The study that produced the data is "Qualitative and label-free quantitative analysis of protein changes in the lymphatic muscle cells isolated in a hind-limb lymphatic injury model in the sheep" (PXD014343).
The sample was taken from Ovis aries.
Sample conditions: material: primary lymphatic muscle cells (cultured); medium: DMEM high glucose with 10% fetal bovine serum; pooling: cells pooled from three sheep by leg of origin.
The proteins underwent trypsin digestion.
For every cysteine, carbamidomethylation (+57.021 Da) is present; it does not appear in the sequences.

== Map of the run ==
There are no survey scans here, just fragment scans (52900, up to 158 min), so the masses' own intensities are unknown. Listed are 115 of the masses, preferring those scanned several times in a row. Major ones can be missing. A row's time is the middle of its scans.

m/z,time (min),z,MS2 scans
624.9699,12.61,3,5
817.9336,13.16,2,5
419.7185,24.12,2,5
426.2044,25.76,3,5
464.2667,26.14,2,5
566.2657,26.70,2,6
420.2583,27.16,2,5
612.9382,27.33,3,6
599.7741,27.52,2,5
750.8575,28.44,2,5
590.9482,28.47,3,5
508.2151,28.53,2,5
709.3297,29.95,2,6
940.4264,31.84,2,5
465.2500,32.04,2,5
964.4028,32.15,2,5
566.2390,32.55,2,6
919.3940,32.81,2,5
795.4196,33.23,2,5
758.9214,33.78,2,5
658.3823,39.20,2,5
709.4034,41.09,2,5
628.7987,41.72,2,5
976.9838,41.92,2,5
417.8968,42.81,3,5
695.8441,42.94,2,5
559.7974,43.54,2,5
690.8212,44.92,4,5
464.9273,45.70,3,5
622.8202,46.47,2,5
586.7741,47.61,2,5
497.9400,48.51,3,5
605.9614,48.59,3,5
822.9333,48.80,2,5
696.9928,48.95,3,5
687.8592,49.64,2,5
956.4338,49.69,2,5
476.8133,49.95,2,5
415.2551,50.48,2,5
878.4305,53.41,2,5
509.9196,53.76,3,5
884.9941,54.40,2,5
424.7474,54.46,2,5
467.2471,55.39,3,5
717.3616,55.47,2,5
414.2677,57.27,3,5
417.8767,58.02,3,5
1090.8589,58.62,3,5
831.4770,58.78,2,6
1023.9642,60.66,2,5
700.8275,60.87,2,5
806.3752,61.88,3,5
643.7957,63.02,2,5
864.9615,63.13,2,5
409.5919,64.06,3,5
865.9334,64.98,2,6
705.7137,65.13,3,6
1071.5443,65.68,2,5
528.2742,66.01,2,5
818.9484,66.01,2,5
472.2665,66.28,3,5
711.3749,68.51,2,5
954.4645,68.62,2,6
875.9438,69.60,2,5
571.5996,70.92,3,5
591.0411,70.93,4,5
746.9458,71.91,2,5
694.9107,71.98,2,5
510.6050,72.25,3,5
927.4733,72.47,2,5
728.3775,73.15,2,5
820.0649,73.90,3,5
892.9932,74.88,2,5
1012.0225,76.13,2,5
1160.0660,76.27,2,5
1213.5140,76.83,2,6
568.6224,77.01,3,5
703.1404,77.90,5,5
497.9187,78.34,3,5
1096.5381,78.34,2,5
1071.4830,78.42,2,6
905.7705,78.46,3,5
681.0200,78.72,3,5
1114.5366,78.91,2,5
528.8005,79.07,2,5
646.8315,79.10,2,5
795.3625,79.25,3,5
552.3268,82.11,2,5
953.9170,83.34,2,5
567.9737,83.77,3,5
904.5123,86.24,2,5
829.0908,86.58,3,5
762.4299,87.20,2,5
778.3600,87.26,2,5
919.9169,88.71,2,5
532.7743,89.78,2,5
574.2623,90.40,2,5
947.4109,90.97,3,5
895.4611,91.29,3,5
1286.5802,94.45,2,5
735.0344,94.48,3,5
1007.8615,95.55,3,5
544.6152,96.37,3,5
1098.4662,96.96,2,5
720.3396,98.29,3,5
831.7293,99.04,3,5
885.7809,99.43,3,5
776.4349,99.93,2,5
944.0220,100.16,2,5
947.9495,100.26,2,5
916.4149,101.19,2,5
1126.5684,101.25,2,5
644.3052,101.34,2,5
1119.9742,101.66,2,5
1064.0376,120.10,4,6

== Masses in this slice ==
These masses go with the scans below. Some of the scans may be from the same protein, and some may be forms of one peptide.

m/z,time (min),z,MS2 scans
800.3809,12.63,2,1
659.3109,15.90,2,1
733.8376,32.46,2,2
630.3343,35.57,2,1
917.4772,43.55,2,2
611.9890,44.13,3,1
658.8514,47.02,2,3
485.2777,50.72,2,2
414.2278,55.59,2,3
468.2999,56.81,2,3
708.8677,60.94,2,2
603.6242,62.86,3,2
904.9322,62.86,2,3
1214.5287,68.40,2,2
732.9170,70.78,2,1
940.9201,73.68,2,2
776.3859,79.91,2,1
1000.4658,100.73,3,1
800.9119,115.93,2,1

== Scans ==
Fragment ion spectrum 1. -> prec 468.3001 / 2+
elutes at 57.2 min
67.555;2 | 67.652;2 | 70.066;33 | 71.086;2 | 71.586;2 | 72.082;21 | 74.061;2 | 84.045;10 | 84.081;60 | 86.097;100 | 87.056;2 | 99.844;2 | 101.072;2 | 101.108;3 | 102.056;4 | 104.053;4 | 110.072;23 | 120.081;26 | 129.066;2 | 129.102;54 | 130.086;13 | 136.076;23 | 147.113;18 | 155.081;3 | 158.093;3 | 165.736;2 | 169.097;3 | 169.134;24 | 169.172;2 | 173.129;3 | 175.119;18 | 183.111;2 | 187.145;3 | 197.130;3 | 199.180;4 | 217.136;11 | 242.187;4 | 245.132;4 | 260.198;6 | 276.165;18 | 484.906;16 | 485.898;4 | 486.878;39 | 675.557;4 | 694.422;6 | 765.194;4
Suggested sequence: KLFSSLLK
Estimated probability: 85%
Peak annotations: 86.097 -> immonium L/I | 84.081 -> immonium K-17 | 129.102 -> y1-18 | 120.081 -> immonium F | 147.113 -> y1 | 130.086 -> y1-17 | 694.422 -> y6 | 260.198 -> y2 | 242.187 -> b2 | 101.108 -> a1

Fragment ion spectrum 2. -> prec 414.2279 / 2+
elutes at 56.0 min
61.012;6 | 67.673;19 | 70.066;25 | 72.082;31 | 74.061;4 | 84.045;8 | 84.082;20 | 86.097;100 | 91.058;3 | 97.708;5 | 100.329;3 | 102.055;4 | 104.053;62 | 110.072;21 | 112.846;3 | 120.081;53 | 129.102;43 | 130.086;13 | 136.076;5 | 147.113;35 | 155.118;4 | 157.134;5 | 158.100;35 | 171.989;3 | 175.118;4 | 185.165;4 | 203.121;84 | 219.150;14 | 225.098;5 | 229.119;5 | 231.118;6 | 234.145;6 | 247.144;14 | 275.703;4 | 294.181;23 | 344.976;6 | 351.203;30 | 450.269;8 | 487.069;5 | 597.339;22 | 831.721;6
Suggested sequence: MVFVGFK
Estimated probability: 99%
Peak annotations: 203.121 -> a2 | 104.053 -> immonium M | 120.081 -> immonium F | 129.102 -> y1-18 | 147.113 -> y1 | 72.082 -> immonium V | 351.203 -> y3 | 294.181 -> y2 | 597.339 -> y5 | 84.082 -> immonium K-17 | 219.150 -> internal VF-28 | 247.144 -> internal VF | 130.086 -> y1-17 | 450.269 -> y4 | 231.118 -> b2

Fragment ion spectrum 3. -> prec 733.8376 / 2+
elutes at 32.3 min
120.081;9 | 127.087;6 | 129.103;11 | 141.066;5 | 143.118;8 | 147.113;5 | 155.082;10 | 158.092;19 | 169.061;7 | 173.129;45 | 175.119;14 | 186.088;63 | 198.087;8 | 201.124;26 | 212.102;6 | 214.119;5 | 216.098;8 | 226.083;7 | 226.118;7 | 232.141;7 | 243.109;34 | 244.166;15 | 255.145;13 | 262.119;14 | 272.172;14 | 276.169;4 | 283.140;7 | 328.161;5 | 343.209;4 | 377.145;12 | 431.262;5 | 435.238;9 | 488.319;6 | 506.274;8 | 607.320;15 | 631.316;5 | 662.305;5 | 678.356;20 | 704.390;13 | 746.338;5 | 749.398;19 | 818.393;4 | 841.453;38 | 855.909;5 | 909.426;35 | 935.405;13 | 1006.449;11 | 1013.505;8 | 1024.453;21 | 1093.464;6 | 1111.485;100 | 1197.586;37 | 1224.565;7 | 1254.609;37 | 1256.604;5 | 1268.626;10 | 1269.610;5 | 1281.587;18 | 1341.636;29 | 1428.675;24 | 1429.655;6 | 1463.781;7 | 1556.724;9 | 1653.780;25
Suggested sequence: NAGISDCAATAYPR
Estimated probability: 99%
Peak annotations: 1111.485 -> y10 | 186.088 -> b2 | 909.426 -> y8 | 243.109 -> b3 | 1024.453 -> y9 | 678.356 -> y6 | 749.398 -> y7 | 158.092 -> a2 | 1281.587 -> y12 | 607.320 -> y5 | 175.119 -> y1 | 272.172 -> y2 | 255.145 -> y2-17 | 1006.449 -> y9-18 | 435.238 -> y3 | 506.274 -> y4 | 1224.565 -> y11 | 226.083 -> b3-17 | 169.061 -> b2-17 | 1093.464 -> y10-18
Probable second peptide in the scan: SLAGSAGPGASSGPSGDHSELVTR, 3+, precursor 733.02. Ions: 201.124 -> b2 | 276.169 -> y2 | 488.319 -> y4 | 704.390 -> y6 | 841.453 -> y7 | 1013.505 -> y9 | 1197.586 -> y11 | 1254.609 -> y12 | 1341.636 -> y13 | 1428.675 -> y14 | 1556.724 -> y16 | 1653.780 -> y17

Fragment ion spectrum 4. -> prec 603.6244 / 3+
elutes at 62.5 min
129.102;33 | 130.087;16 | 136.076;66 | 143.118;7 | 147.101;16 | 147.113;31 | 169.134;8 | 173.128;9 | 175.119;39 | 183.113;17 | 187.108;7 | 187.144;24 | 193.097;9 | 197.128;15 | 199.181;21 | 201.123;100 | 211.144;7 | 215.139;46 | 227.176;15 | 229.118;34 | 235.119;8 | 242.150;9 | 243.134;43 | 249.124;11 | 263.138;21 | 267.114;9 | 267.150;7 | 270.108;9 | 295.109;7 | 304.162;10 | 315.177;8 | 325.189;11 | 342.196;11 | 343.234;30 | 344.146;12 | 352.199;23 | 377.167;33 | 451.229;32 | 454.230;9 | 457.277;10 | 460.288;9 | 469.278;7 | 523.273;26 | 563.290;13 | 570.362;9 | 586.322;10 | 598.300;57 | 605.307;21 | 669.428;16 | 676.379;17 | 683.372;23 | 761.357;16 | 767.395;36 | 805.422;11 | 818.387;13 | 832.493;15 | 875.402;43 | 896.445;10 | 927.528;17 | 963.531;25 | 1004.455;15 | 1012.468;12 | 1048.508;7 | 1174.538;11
Suggested sequence: TLHPGGLEEGGYFFER
Estimated probability: 99%
Peak annotations: 136.076 -> immonium Y | 598.300 -> y4 | 215.139 -> b2 | 875.402 -> y7 | 175.119 -> y1 | 451.229 -> y3 | 187.144 -> a2 | 352.199 -> b3 | 676.379 -> b7 | 761.357 -> y5 | 1004.455 -> y8 | 197.128 -> b2-18 | 563.290 -> b6 | 818.387 -> y6 | 325.189 -> internal PGGL | 805.422 -> b8 | 304.162 -> y2 | 454.230 -> internal PGGLE | 1048.508 -> b11

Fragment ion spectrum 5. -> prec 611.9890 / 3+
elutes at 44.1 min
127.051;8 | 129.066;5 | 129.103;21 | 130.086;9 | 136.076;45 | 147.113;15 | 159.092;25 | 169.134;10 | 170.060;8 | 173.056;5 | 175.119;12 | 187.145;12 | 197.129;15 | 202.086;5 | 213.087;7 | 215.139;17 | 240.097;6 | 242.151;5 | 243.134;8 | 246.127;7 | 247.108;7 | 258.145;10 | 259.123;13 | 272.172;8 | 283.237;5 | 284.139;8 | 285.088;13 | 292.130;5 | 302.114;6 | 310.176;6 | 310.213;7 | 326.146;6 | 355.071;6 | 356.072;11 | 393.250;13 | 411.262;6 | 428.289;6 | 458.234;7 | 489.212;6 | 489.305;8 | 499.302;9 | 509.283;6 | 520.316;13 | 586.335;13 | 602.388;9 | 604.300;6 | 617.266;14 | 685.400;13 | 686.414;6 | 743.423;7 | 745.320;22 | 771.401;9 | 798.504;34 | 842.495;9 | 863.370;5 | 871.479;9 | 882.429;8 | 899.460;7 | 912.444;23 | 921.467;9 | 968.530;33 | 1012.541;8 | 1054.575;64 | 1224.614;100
Suggested sequence: STHYQQYQPVITLQK
Estimated probability: 99%
Peak annotations: 136.076 -> immonium Y | 798.504 -> y7 | 745.320 -> b6 | 129.103 -> y1-18 | 147.113 -> y1 | 617.266 -> b5 | 258.145 -> y2-17 | 602.388 -> y5 | 771.401 -> b13-18^2+ | 130.086 -> y1-17 | 489.305 -> y4 | 310.213 -> internal PVI | 489.212 -> b4 | 326.146 -> b3 | 411.262 -> internal PVIT
Probable second peptide in the scan: GDQENVHPDVMLVQPR, 3+, precursor 611.97. Ions: 173.056 -> b2 | 175.119 -> y1 | 272.172 -> y2 | 499.302 -> y4 | 743.423 -> y6 | 842.495 -> y7 | 1054.575 -> y9

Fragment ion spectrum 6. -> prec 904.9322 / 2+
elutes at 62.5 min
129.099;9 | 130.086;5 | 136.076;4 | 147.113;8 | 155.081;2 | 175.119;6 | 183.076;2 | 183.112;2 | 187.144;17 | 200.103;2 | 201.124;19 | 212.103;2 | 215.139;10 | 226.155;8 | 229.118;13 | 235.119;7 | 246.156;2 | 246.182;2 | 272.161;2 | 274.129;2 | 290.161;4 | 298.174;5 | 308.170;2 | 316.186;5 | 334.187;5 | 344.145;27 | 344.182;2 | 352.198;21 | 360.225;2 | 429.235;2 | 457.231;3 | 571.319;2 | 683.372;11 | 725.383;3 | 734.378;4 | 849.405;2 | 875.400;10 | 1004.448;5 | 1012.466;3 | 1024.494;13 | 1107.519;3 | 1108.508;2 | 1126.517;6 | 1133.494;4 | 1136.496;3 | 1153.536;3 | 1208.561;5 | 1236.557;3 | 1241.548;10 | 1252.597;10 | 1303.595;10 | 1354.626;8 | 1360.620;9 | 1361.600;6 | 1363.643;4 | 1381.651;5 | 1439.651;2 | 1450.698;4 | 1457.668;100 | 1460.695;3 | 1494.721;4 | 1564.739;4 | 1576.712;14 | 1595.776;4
The same neutral mass as scan 4, in a different charge state and at about the same time. The peaks in common include that scan's b2, b3, y1, y7 and y8.
Suggested sequence: TLHPGGLEEGGYFFER
Estimated probability: 99%
Peak annotations: 1457.668 -> y13 | 352.198 -> b3 | 187.144 -> a2 | 1576.712 -> y14-18 | 875.400 -> y7 | 1303.595 -> y11 | 215.139 -> b2 | 1360.620 -> y12 | 235.119 -> internal HP | 175.119 -> y1 | 334.187 -> b3-18 | 1004.448 -> y8 | 1133.494 -> y9 | 136.076 -> immonium Y | 212.103 -> internal PGG | 1439.651 -> y13-18 | 155.081 -> internal PG

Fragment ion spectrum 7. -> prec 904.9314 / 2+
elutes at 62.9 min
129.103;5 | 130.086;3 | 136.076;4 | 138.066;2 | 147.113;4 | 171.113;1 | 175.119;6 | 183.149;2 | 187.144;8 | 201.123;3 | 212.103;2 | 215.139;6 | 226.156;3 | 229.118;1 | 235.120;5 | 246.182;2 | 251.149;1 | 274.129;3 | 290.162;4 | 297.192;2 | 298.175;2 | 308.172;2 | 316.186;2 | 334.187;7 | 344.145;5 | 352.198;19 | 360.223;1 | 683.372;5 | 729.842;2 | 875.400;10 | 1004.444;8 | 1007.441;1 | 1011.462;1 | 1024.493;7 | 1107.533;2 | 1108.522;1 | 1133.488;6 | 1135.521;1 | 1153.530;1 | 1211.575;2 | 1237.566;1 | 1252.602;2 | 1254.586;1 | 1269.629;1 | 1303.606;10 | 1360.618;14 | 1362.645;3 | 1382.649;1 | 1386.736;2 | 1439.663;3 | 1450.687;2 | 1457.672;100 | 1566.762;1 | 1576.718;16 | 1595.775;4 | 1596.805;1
The same precursor as scan 6 and at about the same time. The peaks in common include that scan's b3, y1, y7, y8, y9, y11, y12 and y13.
Suggested sequence: TLHPGGLEEGGYFFER
Estimated probability: 99%
Peak annotations: 1457.672 -> y13 | 352.198 -> b3 | 1576.718 -> y14-18 | 1360.618 -> y12 | 1303.606 -> y11 | 875.400 -> y7 | 1004.444 -> y8 | 187.144 -> a2 | 334.187 -> b3-18 | 175.119 -> y1 | 215.139 -> b2 | 1133.488 -> y9 | 235.120 -> internal HP | 136.076 -> immonium Y | 1439.663 -> y13-18 | 212.103 -> internal PGG | 1211.575 -> b12 | 171.113 -> internal GL | 251.149 -> internal LH

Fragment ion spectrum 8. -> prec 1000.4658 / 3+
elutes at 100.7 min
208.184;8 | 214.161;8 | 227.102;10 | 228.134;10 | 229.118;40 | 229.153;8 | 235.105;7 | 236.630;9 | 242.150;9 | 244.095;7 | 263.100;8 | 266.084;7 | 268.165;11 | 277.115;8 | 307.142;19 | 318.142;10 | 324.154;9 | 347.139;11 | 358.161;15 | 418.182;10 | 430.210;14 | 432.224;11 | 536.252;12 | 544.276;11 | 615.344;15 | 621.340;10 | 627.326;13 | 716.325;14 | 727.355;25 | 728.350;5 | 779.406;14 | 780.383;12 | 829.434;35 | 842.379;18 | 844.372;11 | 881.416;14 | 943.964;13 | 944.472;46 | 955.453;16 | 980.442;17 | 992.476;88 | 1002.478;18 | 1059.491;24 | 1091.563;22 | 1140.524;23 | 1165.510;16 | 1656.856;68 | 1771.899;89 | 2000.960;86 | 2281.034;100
Suggested sequence: DLEFTIYDDDDVSPFLEGLEERPQ[Deamidated]R
Estimated probability: 30%
Next best: DLEFTIYDDDDVSPFLEGLEERPQR at M+1 (prob. 25%)
A deamidated peptide is hard to tell from a heavier isotope of the unmodified one.
Peak annotations (first sequence): 2281.034 -> y19 | 944.472 -> y16^2+ | 229.118 -> b2 | 829.434 -> y14^2+ | 1059.491 -> y18^2+ | 358.161 -> b3 | 881.416 -> y22^3+ | 544.276 -> internal PFLEG

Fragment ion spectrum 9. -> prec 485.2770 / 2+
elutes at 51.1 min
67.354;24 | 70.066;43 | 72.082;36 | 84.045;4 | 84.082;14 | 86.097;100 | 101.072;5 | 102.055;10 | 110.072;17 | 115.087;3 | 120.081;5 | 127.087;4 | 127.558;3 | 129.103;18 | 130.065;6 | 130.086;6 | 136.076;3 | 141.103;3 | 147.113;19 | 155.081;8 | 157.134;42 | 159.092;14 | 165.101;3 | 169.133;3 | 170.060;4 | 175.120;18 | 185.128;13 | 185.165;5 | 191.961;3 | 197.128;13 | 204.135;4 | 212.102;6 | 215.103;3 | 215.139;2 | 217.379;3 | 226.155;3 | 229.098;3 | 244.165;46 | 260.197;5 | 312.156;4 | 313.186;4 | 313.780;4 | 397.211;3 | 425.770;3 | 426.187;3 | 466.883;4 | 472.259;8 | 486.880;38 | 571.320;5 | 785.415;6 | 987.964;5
Suggested sequence: AIVDVPMPK
Estimated probability: 98%
Peak annotations: 86.097 -> immonium L/I | 244.165 -> y2 | 70.066 -> immonium P | 157.134 -> a2 | 72.082 -> immonium V | 147.113 -> y1 | 129.103 -> y1-18 | 84.082 -> immonium K-17 | 197.128 -> internal VP | 185.128 -> b2 | 472.259 -> y4 | 130.086 -> y1-17 | 785.415 -> y7 | 571.320 -> y5 | 312.156 -> internal DVP | 215.103 -> internal VD | 226.155 -> y2-18 | 229.098 -> internal PM | 169.133 -> internal VP-28

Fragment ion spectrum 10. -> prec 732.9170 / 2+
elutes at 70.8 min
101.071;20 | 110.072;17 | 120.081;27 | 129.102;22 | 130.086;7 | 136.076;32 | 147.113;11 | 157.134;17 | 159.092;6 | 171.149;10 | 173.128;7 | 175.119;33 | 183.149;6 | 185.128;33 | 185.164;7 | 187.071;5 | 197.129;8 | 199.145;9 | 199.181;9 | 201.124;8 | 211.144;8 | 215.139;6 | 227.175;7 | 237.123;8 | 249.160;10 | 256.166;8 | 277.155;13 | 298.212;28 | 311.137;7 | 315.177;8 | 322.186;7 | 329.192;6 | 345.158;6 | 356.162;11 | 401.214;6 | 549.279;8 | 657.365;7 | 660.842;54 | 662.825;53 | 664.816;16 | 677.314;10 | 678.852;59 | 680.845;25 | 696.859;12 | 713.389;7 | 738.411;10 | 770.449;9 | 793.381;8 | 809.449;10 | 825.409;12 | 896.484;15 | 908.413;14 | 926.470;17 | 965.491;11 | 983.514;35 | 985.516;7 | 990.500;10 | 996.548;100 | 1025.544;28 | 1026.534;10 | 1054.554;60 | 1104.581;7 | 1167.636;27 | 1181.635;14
Suggested sequence: ALLLASSATVYSIR
Estimated probability: 90%
Peak annotations: 1054.554 -> y10 | 983.514 -> y9 | 185.128 -> b2 | 175.119 -> y1 | 136.076 -> immonium Y | 298.212 -> b3 | 1167.636 -> y11 | 157.134 -> a2 | 896.484 -> y8 | 738.411 -> y6 | 809.449 -> y7

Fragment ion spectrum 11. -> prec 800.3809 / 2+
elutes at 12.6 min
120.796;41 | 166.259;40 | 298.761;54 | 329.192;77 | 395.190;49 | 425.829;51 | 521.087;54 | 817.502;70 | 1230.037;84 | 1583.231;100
Suggested sequence: TSQMDKVEQSHPGR
Estimated probability: 60%
Peak annotations: 329.192 -> y3

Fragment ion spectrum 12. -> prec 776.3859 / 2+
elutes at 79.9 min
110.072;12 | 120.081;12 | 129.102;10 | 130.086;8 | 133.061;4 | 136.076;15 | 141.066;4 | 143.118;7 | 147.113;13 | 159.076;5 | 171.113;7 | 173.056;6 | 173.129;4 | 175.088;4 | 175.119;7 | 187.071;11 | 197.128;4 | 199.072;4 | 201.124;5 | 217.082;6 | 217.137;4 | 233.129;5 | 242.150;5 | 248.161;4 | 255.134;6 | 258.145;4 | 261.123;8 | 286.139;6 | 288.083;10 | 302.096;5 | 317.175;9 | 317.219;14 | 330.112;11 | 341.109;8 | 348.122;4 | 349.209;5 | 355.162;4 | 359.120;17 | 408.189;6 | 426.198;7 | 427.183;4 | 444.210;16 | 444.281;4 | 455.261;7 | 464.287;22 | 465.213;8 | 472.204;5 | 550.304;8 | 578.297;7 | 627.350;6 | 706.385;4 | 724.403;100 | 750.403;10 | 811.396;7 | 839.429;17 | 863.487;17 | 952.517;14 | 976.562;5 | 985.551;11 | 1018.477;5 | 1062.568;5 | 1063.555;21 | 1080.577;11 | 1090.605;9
Suggested sequence: ADDGIQLDPYFGLK
Estimated probability: 99%
Peak annotations: 724.403 -> y6 | 464.287 -> y4 | 1063.555 -> y9-17 | 359.120 -> b4 | 839.429 -> y7 | 444.210 -> a5 | 136.076 -> immonium Y | 952.517 -> y8 | 317.219 -> y3 | 147.113 -> y1 | 120.081 -> immonium F | 1080.577 -> y9 | 187.071 -> b2 | 129.102 -> y1-18 | 288.083 -> internal DDG | 341.109 -> b4-18 | 130.086 -> y1-17 | 261.123 -> internal PY | 465.213 -> internal PYFG | 578.297 -> internal PYFGL | 143.118 -> internal GI-28 | 171.113 -> internal GI | 286.139 -> internal DGI | 408.189 -> internal PYF | 173.056 -> internal DG | 627.350 -> y5 | 1062.568 -> y9-18 | 242.150 -> internal IQ | 233.129 -> internal PY-28 | 472.204 -> b5 | 302.096 -> b3 | 159.076 -> a2
Probable second peptide in the scan: DTMLNIINSSITTK, 2+, precursor 775.91. Ions: 217.082 -> b2 | 248.161 -> y2 | 348.122 -> b3 | 349.209 -> y3 | 750.403 -> y7 | 863.487 -> y8 | 976.562 -> y9 | 1090.605 -> y10

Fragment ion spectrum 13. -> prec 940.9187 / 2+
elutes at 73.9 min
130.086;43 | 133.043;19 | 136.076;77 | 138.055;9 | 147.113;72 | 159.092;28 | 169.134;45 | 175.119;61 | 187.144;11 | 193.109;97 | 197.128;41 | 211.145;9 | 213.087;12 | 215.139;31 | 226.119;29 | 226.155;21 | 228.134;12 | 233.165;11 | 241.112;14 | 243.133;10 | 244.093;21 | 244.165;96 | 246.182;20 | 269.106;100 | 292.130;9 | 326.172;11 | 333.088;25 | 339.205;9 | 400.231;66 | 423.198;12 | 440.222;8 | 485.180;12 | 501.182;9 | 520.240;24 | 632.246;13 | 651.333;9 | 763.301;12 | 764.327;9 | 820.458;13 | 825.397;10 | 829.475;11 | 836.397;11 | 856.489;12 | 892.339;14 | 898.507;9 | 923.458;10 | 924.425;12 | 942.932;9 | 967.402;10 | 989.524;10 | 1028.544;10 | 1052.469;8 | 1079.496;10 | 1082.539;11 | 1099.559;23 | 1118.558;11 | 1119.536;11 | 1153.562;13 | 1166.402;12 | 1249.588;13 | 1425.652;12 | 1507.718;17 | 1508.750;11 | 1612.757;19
Suggested sequence: HMSEFMECNLNELVK
Estimated probability: 99%
Peak annotations: 269.106 -> b2 | 147.113 -> y1 | 130.086 -> y1-17 | 246.182 -> y2 | 1612.757 -> y13 | 133.043 -> immonium C(cam) | 1507.718 -> y12-18 | 241.112 -> a2 | 892.339 -> b7 | 1249.588 -> y10 | 632.246 -> b5 | 763.301 -> b6 | 1166.402 -> b9 | 485.180 -> b4 | 829.475 -> y7 | 1118.558 -> y9 | 989.524 -> y8

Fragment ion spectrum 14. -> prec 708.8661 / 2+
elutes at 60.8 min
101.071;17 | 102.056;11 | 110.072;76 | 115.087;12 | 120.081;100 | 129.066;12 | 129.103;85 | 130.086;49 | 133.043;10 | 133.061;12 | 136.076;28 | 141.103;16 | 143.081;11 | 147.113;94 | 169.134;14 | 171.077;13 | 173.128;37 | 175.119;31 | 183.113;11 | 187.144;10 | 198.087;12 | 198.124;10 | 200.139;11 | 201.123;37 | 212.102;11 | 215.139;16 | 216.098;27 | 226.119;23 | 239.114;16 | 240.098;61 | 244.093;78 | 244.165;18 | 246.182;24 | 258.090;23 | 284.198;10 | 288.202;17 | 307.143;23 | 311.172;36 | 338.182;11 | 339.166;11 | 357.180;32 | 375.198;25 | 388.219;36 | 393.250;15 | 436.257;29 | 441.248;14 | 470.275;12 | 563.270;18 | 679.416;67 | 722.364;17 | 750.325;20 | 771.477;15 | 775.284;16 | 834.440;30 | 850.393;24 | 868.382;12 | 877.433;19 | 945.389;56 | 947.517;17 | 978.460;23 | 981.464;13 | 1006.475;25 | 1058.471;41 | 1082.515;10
Suggested sequence: NTFDHCLGLLVK
Estimated probability: 99%
Peak annotations: 120.081 -> immonium F | 147.113 -> y1 | 129.103 -> y1-18 | 110.072 -> immonium H | 945.389 -> b8 | 130.086 -> y1-17 | 1058.471 -> b9 | 216.098 -> b2 | 246.182 -> y2 | 775.284 -> b6 | 470.275 -> y8^2+ | 198.087 -> b2-18 | 284.198 -> internal LGL | 133.043 -> immonium C(cam)

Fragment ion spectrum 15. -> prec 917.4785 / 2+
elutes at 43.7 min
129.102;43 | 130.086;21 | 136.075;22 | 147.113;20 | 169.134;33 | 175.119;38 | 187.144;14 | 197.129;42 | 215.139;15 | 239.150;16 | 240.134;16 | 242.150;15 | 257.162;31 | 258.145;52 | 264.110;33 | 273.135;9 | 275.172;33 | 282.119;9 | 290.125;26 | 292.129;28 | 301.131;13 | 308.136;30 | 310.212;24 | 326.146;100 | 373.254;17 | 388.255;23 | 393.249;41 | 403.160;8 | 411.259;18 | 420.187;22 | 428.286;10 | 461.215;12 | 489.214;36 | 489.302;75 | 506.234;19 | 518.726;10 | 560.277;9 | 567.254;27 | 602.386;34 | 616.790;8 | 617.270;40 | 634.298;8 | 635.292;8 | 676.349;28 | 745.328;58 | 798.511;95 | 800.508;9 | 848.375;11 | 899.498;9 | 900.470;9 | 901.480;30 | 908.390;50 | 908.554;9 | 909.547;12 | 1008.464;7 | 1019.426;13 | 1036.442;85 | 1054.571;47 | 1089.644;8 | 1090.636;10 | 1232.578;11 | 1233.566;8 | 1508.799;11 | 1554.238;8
The same neutral mass as scan 5, in a different charge state and at about the same time. Shared peaks include scan 5's b3, b4, b5, b6, y1, y4, y5 and y7.
Suggested sequence: STHYQQYQPVITLQK
Estimated probability: 99%
Peak annotations: 326.146 -> b3 | 798.511 -> y7 | 1036.442 -> b8 | 489.302 -> y4 | 745.328 -> b6 | 258.145 -> y2-17 | 908.390 -> b7 | 129.102 -> y1-18 | 197.129 -> internal PV | 617.270 -> b5 | 489.214 -> b4 | 602.386 -> y5 | 275.172 -> y2 | 169.134 -> internal PV-28 | 257.162 -> y2-18 | 308.136 -> b3-18 | 292.129 -> internal YQ | 567.254 -> b9^2+ | 310.212 -> internal PVI | 388.255 -> y3 | 136.075 -> immonium Y | 420.187 -> internal YQQ | 130.086 -> y1-17 | 147.113 -> y1 | 411.259 -> internal PVIT | 242.150 -> internal LQ | 215.139 -> internal IT | 187.144 -> internal IT-28 | 1019.426 -> b8-17 | 301.131 -> internal HY | 461.215 -> a4 | 909.547 -> y8-17 | 1232.578 -> b10 | 1508.799 -> y12 | 518.726 -> b8^2+ | 908.554 -> y8-18 | 273.135 -> internal HY-28 | 616.790 -> b10^2+ | 1089.644 -> y9

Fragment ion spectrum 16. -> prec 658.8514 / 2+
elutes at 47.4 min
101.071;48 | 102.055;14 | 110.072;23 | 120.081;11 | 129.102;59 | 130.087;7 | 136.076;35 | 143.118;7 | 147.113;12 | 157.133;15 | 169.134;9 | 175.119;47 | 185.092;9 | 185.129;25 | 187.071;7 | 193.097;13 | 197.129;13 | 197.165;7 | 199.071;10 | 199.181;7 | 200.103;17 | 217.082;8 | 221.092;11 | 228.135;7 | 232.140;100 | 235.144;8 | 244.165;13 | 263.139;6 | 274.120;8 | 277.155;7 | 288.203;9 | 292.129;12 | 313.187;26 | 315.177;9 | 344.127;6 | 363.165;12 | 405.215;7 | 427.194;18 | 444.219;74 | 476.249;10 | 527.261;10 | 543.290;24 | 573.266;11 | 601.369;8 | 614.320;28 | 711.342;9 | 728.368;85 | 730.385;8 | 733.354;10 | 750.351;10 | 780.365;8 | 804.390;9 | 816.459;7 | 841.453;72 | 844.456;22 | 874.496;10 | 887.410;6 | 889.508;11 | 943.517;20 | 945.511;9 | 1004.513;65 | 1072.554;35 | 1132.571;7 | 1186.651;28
Suggested sequence: LAQYLNAVPDGR
Estimated probability: 99%
Peak annotations: 232.140 -> y2 | 728.368 -> y7 | 444.219 -> y4 | 841.453 -> y8 | 1004.513 -> y9 | 101.071 -> immonium Q | 175.119 -> y1 | 136.076 -> immonium Y | 614.320 -> y6 | 313.187 -> b3 | 185.129 -> b2 | 543.290 -> y5 | 427.194 -> y4-17 | 200.103 -> internal AQ | 157.133 -> a2 | 197.129 -> internal VP | 292.129 -> internal QY | 363.165 -> internal AQY | 476.249 -> b4 | 711.342 -> y7-17 | 169.134 -> internal VP-28 | 228.135 -> internal LN | 277.155 -> internal YL | 1132.571 -> y10 | 405.215 -> internal QYL

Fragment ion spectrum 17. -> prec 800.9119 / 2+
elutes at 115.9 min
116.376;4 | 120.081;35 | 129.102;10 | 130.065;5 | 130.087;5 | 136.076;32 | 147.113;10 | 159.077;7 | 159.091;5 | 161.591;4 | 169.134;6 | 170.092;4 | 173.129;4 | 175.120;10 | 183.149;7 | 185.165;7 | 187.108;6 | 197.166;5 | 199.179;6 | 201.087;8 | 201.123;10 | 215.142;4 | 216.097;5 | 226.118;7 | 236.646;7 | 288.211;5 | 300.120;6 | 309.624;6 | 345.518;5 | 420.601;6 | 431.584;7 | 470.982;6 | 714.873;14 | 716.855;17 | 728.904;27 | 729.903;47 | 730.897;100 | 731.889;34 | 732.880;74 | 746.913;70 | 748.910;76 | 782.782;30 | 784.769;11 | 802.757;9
Suggested sequence: no confident match

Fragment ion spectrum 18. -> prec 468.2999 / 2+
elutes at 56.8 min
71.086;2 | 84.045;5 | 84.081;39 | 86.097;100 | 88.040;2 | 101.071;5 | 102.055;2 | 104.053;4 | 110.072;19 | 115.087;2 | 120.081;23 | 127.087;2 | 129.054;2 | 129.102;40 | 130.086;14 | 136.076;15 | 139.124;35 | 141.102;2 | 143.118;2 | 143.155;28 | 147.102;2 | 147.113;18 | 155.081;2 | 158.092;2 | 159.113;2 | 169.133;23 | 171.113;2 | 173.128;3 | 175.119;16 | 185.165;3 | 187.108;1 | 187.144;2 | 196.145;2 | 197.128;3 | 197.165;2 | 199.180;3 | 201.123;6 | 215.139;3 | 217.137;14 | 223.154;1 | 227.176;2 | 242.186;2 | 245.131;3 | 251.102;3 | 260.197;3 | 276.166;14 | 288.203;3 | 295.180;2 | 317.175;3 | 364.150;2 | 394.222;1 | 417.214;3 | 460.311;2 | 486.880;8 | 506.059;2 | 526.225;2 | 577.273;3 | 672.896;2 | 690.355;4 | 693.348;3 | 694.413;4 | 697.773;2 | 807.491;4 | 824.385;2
The same precursor as scan 1 and at about the same time. Recurring here: scan 1's b2, y1, y2 and y6.
Suggested sequence: KLFSSLLK
Estimated probability: 98%
Peak annotations: 86.097 -> immonium L/I | 129.102 -> y1-18 | 84.081 -> immonium K-17 | 120.081 -> immonium F | 147.113 -> y1 | 130.086 -> y1-17 | 694.413 -> y6 | 807.491 -> y7 | 260.197 -> y2 | 242.186 -> b2 | 460.311 -> y4

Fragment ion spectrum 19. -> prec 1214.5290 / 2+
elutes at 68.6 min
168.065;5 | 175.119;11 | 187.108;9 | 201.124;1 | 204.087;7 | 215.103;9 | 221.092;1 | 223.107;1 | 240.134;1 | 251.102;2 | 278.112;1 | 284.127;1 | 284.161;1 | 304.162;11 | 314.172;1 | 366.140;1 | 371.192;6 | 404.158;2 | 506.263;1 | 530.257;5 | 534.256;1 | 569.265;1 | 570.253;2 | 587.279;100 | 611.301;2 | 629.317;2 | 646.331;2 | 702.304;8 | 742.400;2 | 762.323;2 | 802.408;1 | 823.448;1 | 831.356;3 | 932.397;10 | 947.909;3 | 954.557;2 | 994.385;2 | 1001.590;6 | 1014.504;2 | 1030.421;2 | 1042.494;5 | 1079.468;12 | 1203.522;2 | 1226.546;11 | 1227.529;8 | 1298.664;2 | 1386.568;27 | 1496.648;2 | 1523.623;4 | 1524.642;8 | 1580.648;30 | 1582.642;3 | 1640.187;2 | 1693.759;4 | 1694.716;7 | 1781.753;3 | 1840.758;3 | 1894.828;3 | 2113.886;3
Suggested sequence: DVVGYNSLGHCFFTEDGPEER
Estimated probability: 99%
Peak annotations: 587.279 -> y5 | 1580.648 -> y13 | 1386.568 -> y11 | 1079.468 -> y9 | 175.119 -> y1 | 304.162 -> y2 | 1226.546 -> y10 | 932.397 -> y8 | 187.108 -> a2 | 215.103 -> b2 | 702.304 -> y6 | 371.192 -> b4 | 1042.494 -> b10 | 530.257 -> y4 | 1523.623 -> y12 | 947.909 -> y16^2+ | 1894.828 -> y16 | 831.356 -> y7 | 570.253 -> y5-17 | 1496.648 -> b13 | 762.323 -> y12^2+ | 1014.504 -> a10 | 534.256 -> b5 | 569.265 -> y5-18 | 278.112 -> internal YN | 506.263 -> a5 | 201.124 -> internal SL | 314.172 -> b3 | 221.092 -> internal GY | 284.127 -> internal GPE

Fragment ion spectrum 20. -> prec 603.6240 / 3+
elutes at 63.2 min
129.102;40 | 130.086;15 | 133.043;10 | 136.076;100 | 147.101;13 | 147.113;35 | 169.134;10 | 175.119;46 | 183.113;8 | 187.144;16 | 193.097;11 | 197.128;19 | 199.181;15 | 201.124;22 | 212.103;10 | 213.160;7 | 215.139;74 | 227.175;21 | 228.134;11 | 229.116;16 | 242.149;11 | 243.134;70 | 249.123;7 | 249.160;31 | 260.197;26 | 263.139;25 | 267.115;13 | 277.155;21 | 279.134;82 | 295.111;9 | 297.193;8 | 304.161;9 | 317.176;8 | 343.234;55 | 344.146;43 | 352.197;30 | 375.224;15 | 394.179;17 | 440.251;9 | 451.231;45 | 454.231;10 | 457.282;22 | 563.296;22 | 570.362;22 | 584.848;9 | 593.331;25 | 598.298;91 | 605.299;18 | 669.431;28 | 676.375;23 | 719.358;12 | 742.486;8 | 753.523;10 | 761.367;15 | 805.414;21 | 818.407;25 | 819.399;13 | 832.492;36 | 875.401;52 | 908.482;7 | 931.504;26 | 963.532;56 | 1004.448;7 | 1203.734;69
Same neutral mass as scan 6, at another charge. Shared peaks include scan 6's b2, b3, y1, y7 and y8.
Suggested sequence: TLHPGGLEEGGYFFER
Estimated probability: 99%
Peak annotations: 136.076 -> immonium Y | 598.298 -> y4 | 215.139 -> b2 | 875.401 -> y7 | 175.119 -> y1 | 451.231 -> y3 | 352.197 -> b3 | 676.375 -> b7 | 563.296 -> b6 | 805.414 -> b8 | 197.128 -> b2-18 | 187.144 -> a2 | 761.367 -> y5 | 228.134 -> internal GGL | 454.231 -> internal PGGLE | 212.103 -> internal PGG | 304.161 -> y2 | 1004.448 -> y8

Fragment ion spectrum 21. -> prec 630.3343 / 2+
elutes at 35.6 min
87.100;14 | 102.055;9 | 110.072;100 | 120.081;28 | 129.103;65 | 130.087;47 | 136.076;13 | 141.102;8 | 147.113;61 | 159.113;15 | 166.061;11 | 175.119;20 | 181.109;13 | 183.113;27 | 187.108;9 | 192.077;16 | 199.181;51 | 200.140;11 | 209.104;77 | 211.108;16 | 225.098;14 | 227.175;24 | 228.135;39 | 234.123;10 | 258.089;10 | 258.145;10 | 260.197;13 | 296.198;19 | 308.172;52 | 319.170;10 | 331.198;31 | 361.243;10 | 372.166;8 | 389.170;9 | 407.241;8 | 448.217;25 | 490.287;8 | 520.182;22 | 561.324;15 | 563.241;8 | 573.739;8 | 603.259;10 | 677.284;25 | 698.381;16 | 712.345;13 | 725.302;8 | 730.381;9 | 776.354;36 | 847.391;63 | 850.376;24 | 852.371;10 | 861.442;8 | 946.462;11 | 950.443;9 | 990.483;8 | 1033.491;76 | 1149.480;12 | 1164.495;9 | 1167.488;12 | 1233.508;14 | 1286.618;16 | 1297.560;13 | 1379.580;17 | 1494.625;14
Suggested sequence: ILSVAVNDEGSR
Estimated probability: 99%
Peak annotations: 1033.491 -> y10 | 847.391 -> y8 | 199.181 -> a2 | 776.354 -> y7 | 677.284 -> y6 | 448.217 -> y4 | 227.175 -> b2 | 175.119 -> y1 | 296.198 -> b3-18 | 946.462 -> y9 | 258.145 -> internal SVA | 319.170 -> y3 | 102.055 -> immonium E | 563.241 -> y5

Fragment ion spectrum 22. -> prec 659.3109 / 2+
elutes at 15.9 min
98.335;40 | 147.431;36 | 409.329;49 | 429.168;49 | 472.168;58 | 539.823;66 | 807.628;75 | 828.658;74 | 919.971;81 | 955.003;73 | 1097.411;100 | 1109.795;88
Suggested sequence: GQNEDRDSGIAR
Estimated probability: 60%
Peak annotations: 429.168 -> b4

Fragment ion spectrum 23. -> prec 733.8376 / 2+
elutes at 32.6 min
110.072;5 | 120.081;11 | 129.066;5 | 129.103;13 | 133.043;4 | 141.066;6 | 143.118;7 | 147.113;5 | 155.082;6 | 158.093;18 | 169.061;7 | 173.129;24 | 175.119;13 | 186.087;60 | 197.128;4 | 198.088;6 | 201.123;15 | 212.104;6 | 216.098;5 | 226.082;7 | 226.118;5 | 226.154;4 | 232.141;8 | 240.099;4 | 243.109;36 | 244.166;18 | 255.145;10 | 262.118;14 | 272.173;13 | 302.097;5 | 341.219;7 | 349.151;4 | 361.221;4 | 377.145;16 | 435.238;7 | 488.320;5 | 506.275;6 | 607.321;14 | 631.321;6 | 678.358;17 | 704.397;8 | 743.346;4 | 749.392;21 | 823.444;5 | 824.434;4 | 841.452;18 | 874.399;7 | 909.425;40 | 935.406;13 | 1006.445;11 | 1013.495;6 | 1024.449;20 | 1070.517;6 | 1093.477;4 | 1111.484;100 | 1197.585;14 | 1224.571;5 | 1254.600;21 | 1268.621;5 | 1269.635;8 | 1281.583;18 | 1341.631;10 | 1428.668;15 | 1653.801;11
The same precursor as scan 3 and at about the same time. Shared peaks include that scan's y5, y6, y7, y8, y9, y10, y11 and y12.
Suggested sequence: NAGISDCAATAYPR
Estimated probability: 99%
Peak annotations: 1111.484 -> y10 | 186.087 -> b2 | 909.425 -> y8 | 243.109 -> b3 | 749.392 -> y7 | 1024.449 -> y9 | 1281.583 -> y12 | 158.093 -> a2 | 678.358 -> y6 | 607.321 -> y5 | 272.173 -> y2 | 175.119 -> y1 | 1006.445 -> y9-18 | 255.145 -> y2-17 | 169.061 -> b2-17 | 435.238 -> y3 | 226.082 -> b3-17 | 506.275 -> y4 | 129.066 -> internal AG | 1224.571 -> y11 | 1093.477 -> y10-18 | 133.043 -> immonium C(cam)
Probable second peptide in the scan: SLAGSAGPGASSGPSGDHSELVTR, 3+, precursor 733.02. Ions: 201.123 -> b2 | 488.320 -> y4 | 704.397 -> y6 | 841.452 -> y7 | 1013.495 -> y9 | 1197.585 -> y11 | 1254.600 -> y12 | 1428.668 -> y14

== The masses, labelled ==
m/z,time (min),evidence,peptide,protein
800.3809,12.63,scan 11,TSQMDKVEQSHPGR (uncertain),"hyaluronoglucosaminidase (A0A836CWL7), if the peptide is right"
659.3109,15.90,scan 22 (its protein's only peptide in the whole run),GQNEDRDSGIAR (uncertain),"UDENN FNIP1/2-type domain-containing protein (A0A835ZQM3), if the peptide is right (rests on one peptide)"
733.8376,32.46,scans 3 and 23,NAGISDCAATAYPR,hyaluronoglucosaminidase (A0A836CWL7)
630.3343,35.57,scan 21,ILSVAVNDEGSR,hyaluronoglucosaminidase (A0A836CWL7)
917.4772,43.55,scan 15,STHYQQYQPVITLQK,hyaluronoglucosaminidase (A0A836CWL7)
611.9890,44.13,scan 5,STHYQQYQPVITLQK,hyaluronoglucosaminidase (A0A836CWL7)
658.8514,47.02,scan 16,LAQYLNAVPDGR,hyaluronoglucosaminidase (A0A836CWL7)
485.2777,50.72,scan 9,AIVDVPMPK,hyaluronoglucosaminidase (A0A836CWL7)
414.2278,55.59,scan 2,MVFVGFK,hyaluronoglucosaminidase (A0A836CWL7)
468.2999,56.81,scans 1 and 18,KLFSSLLK,hyaluronoglucosaminidase (A0A836CWL7)
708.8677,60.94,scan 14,NTFDHCLGLLVK,hyaluronoglucosaminidase (A0A836CWL7)
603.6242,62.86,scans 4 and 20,TLHPGGLEEGGYFFER,hyaluronoglucosaminidase (A0A836CWL7)
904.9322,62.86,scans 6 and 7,TLHPGGLEEGGYFFER,hyaluronoglucosaminidase (A0A836CWL7)
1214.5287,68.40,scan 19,DVVGYNSLGHCFFTEDGPEER,hyaluronoglucosaminidase (A0A836CWL7)
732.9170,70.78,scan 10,ALLLASSATVYSIR,hyaluronoglucosaminidase (A0A836CWL7)
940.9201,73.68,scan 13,HMSEFMECNLNELVK,Proteasome subunit alpha type-1 (A0A835ZT31)
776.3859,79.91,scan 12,ADDGIQLDPYFGLK,hyaluronoglucosaminidase (A0A836CWL7)
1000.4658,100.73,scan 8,DLEFTIYDDDDVSPFLEGLEERPQ[Deamidated]R (only a guess),"Proteasome subunit alpha type-1 (A0A835ZT31), if the peptide is right"
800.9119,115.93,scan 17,unassigned,-

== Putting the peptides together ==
- Scans 1, 2, 3, 4, 5, 6, 7, 9, 10, 12, 14, 15, 16, 18, 19, 20, 21 and 23: 12 peptides of hyaluronoglucosaminidase (JEQ12_007791, A0A836CWL7). These scans cover residues 81-94, 146-159, 185-200, 237-260, 620-652, 1055-1069, 1189-1202, 1207-1223 and 1340-1346 of its 1383 residues. Scan 11 may belong here too.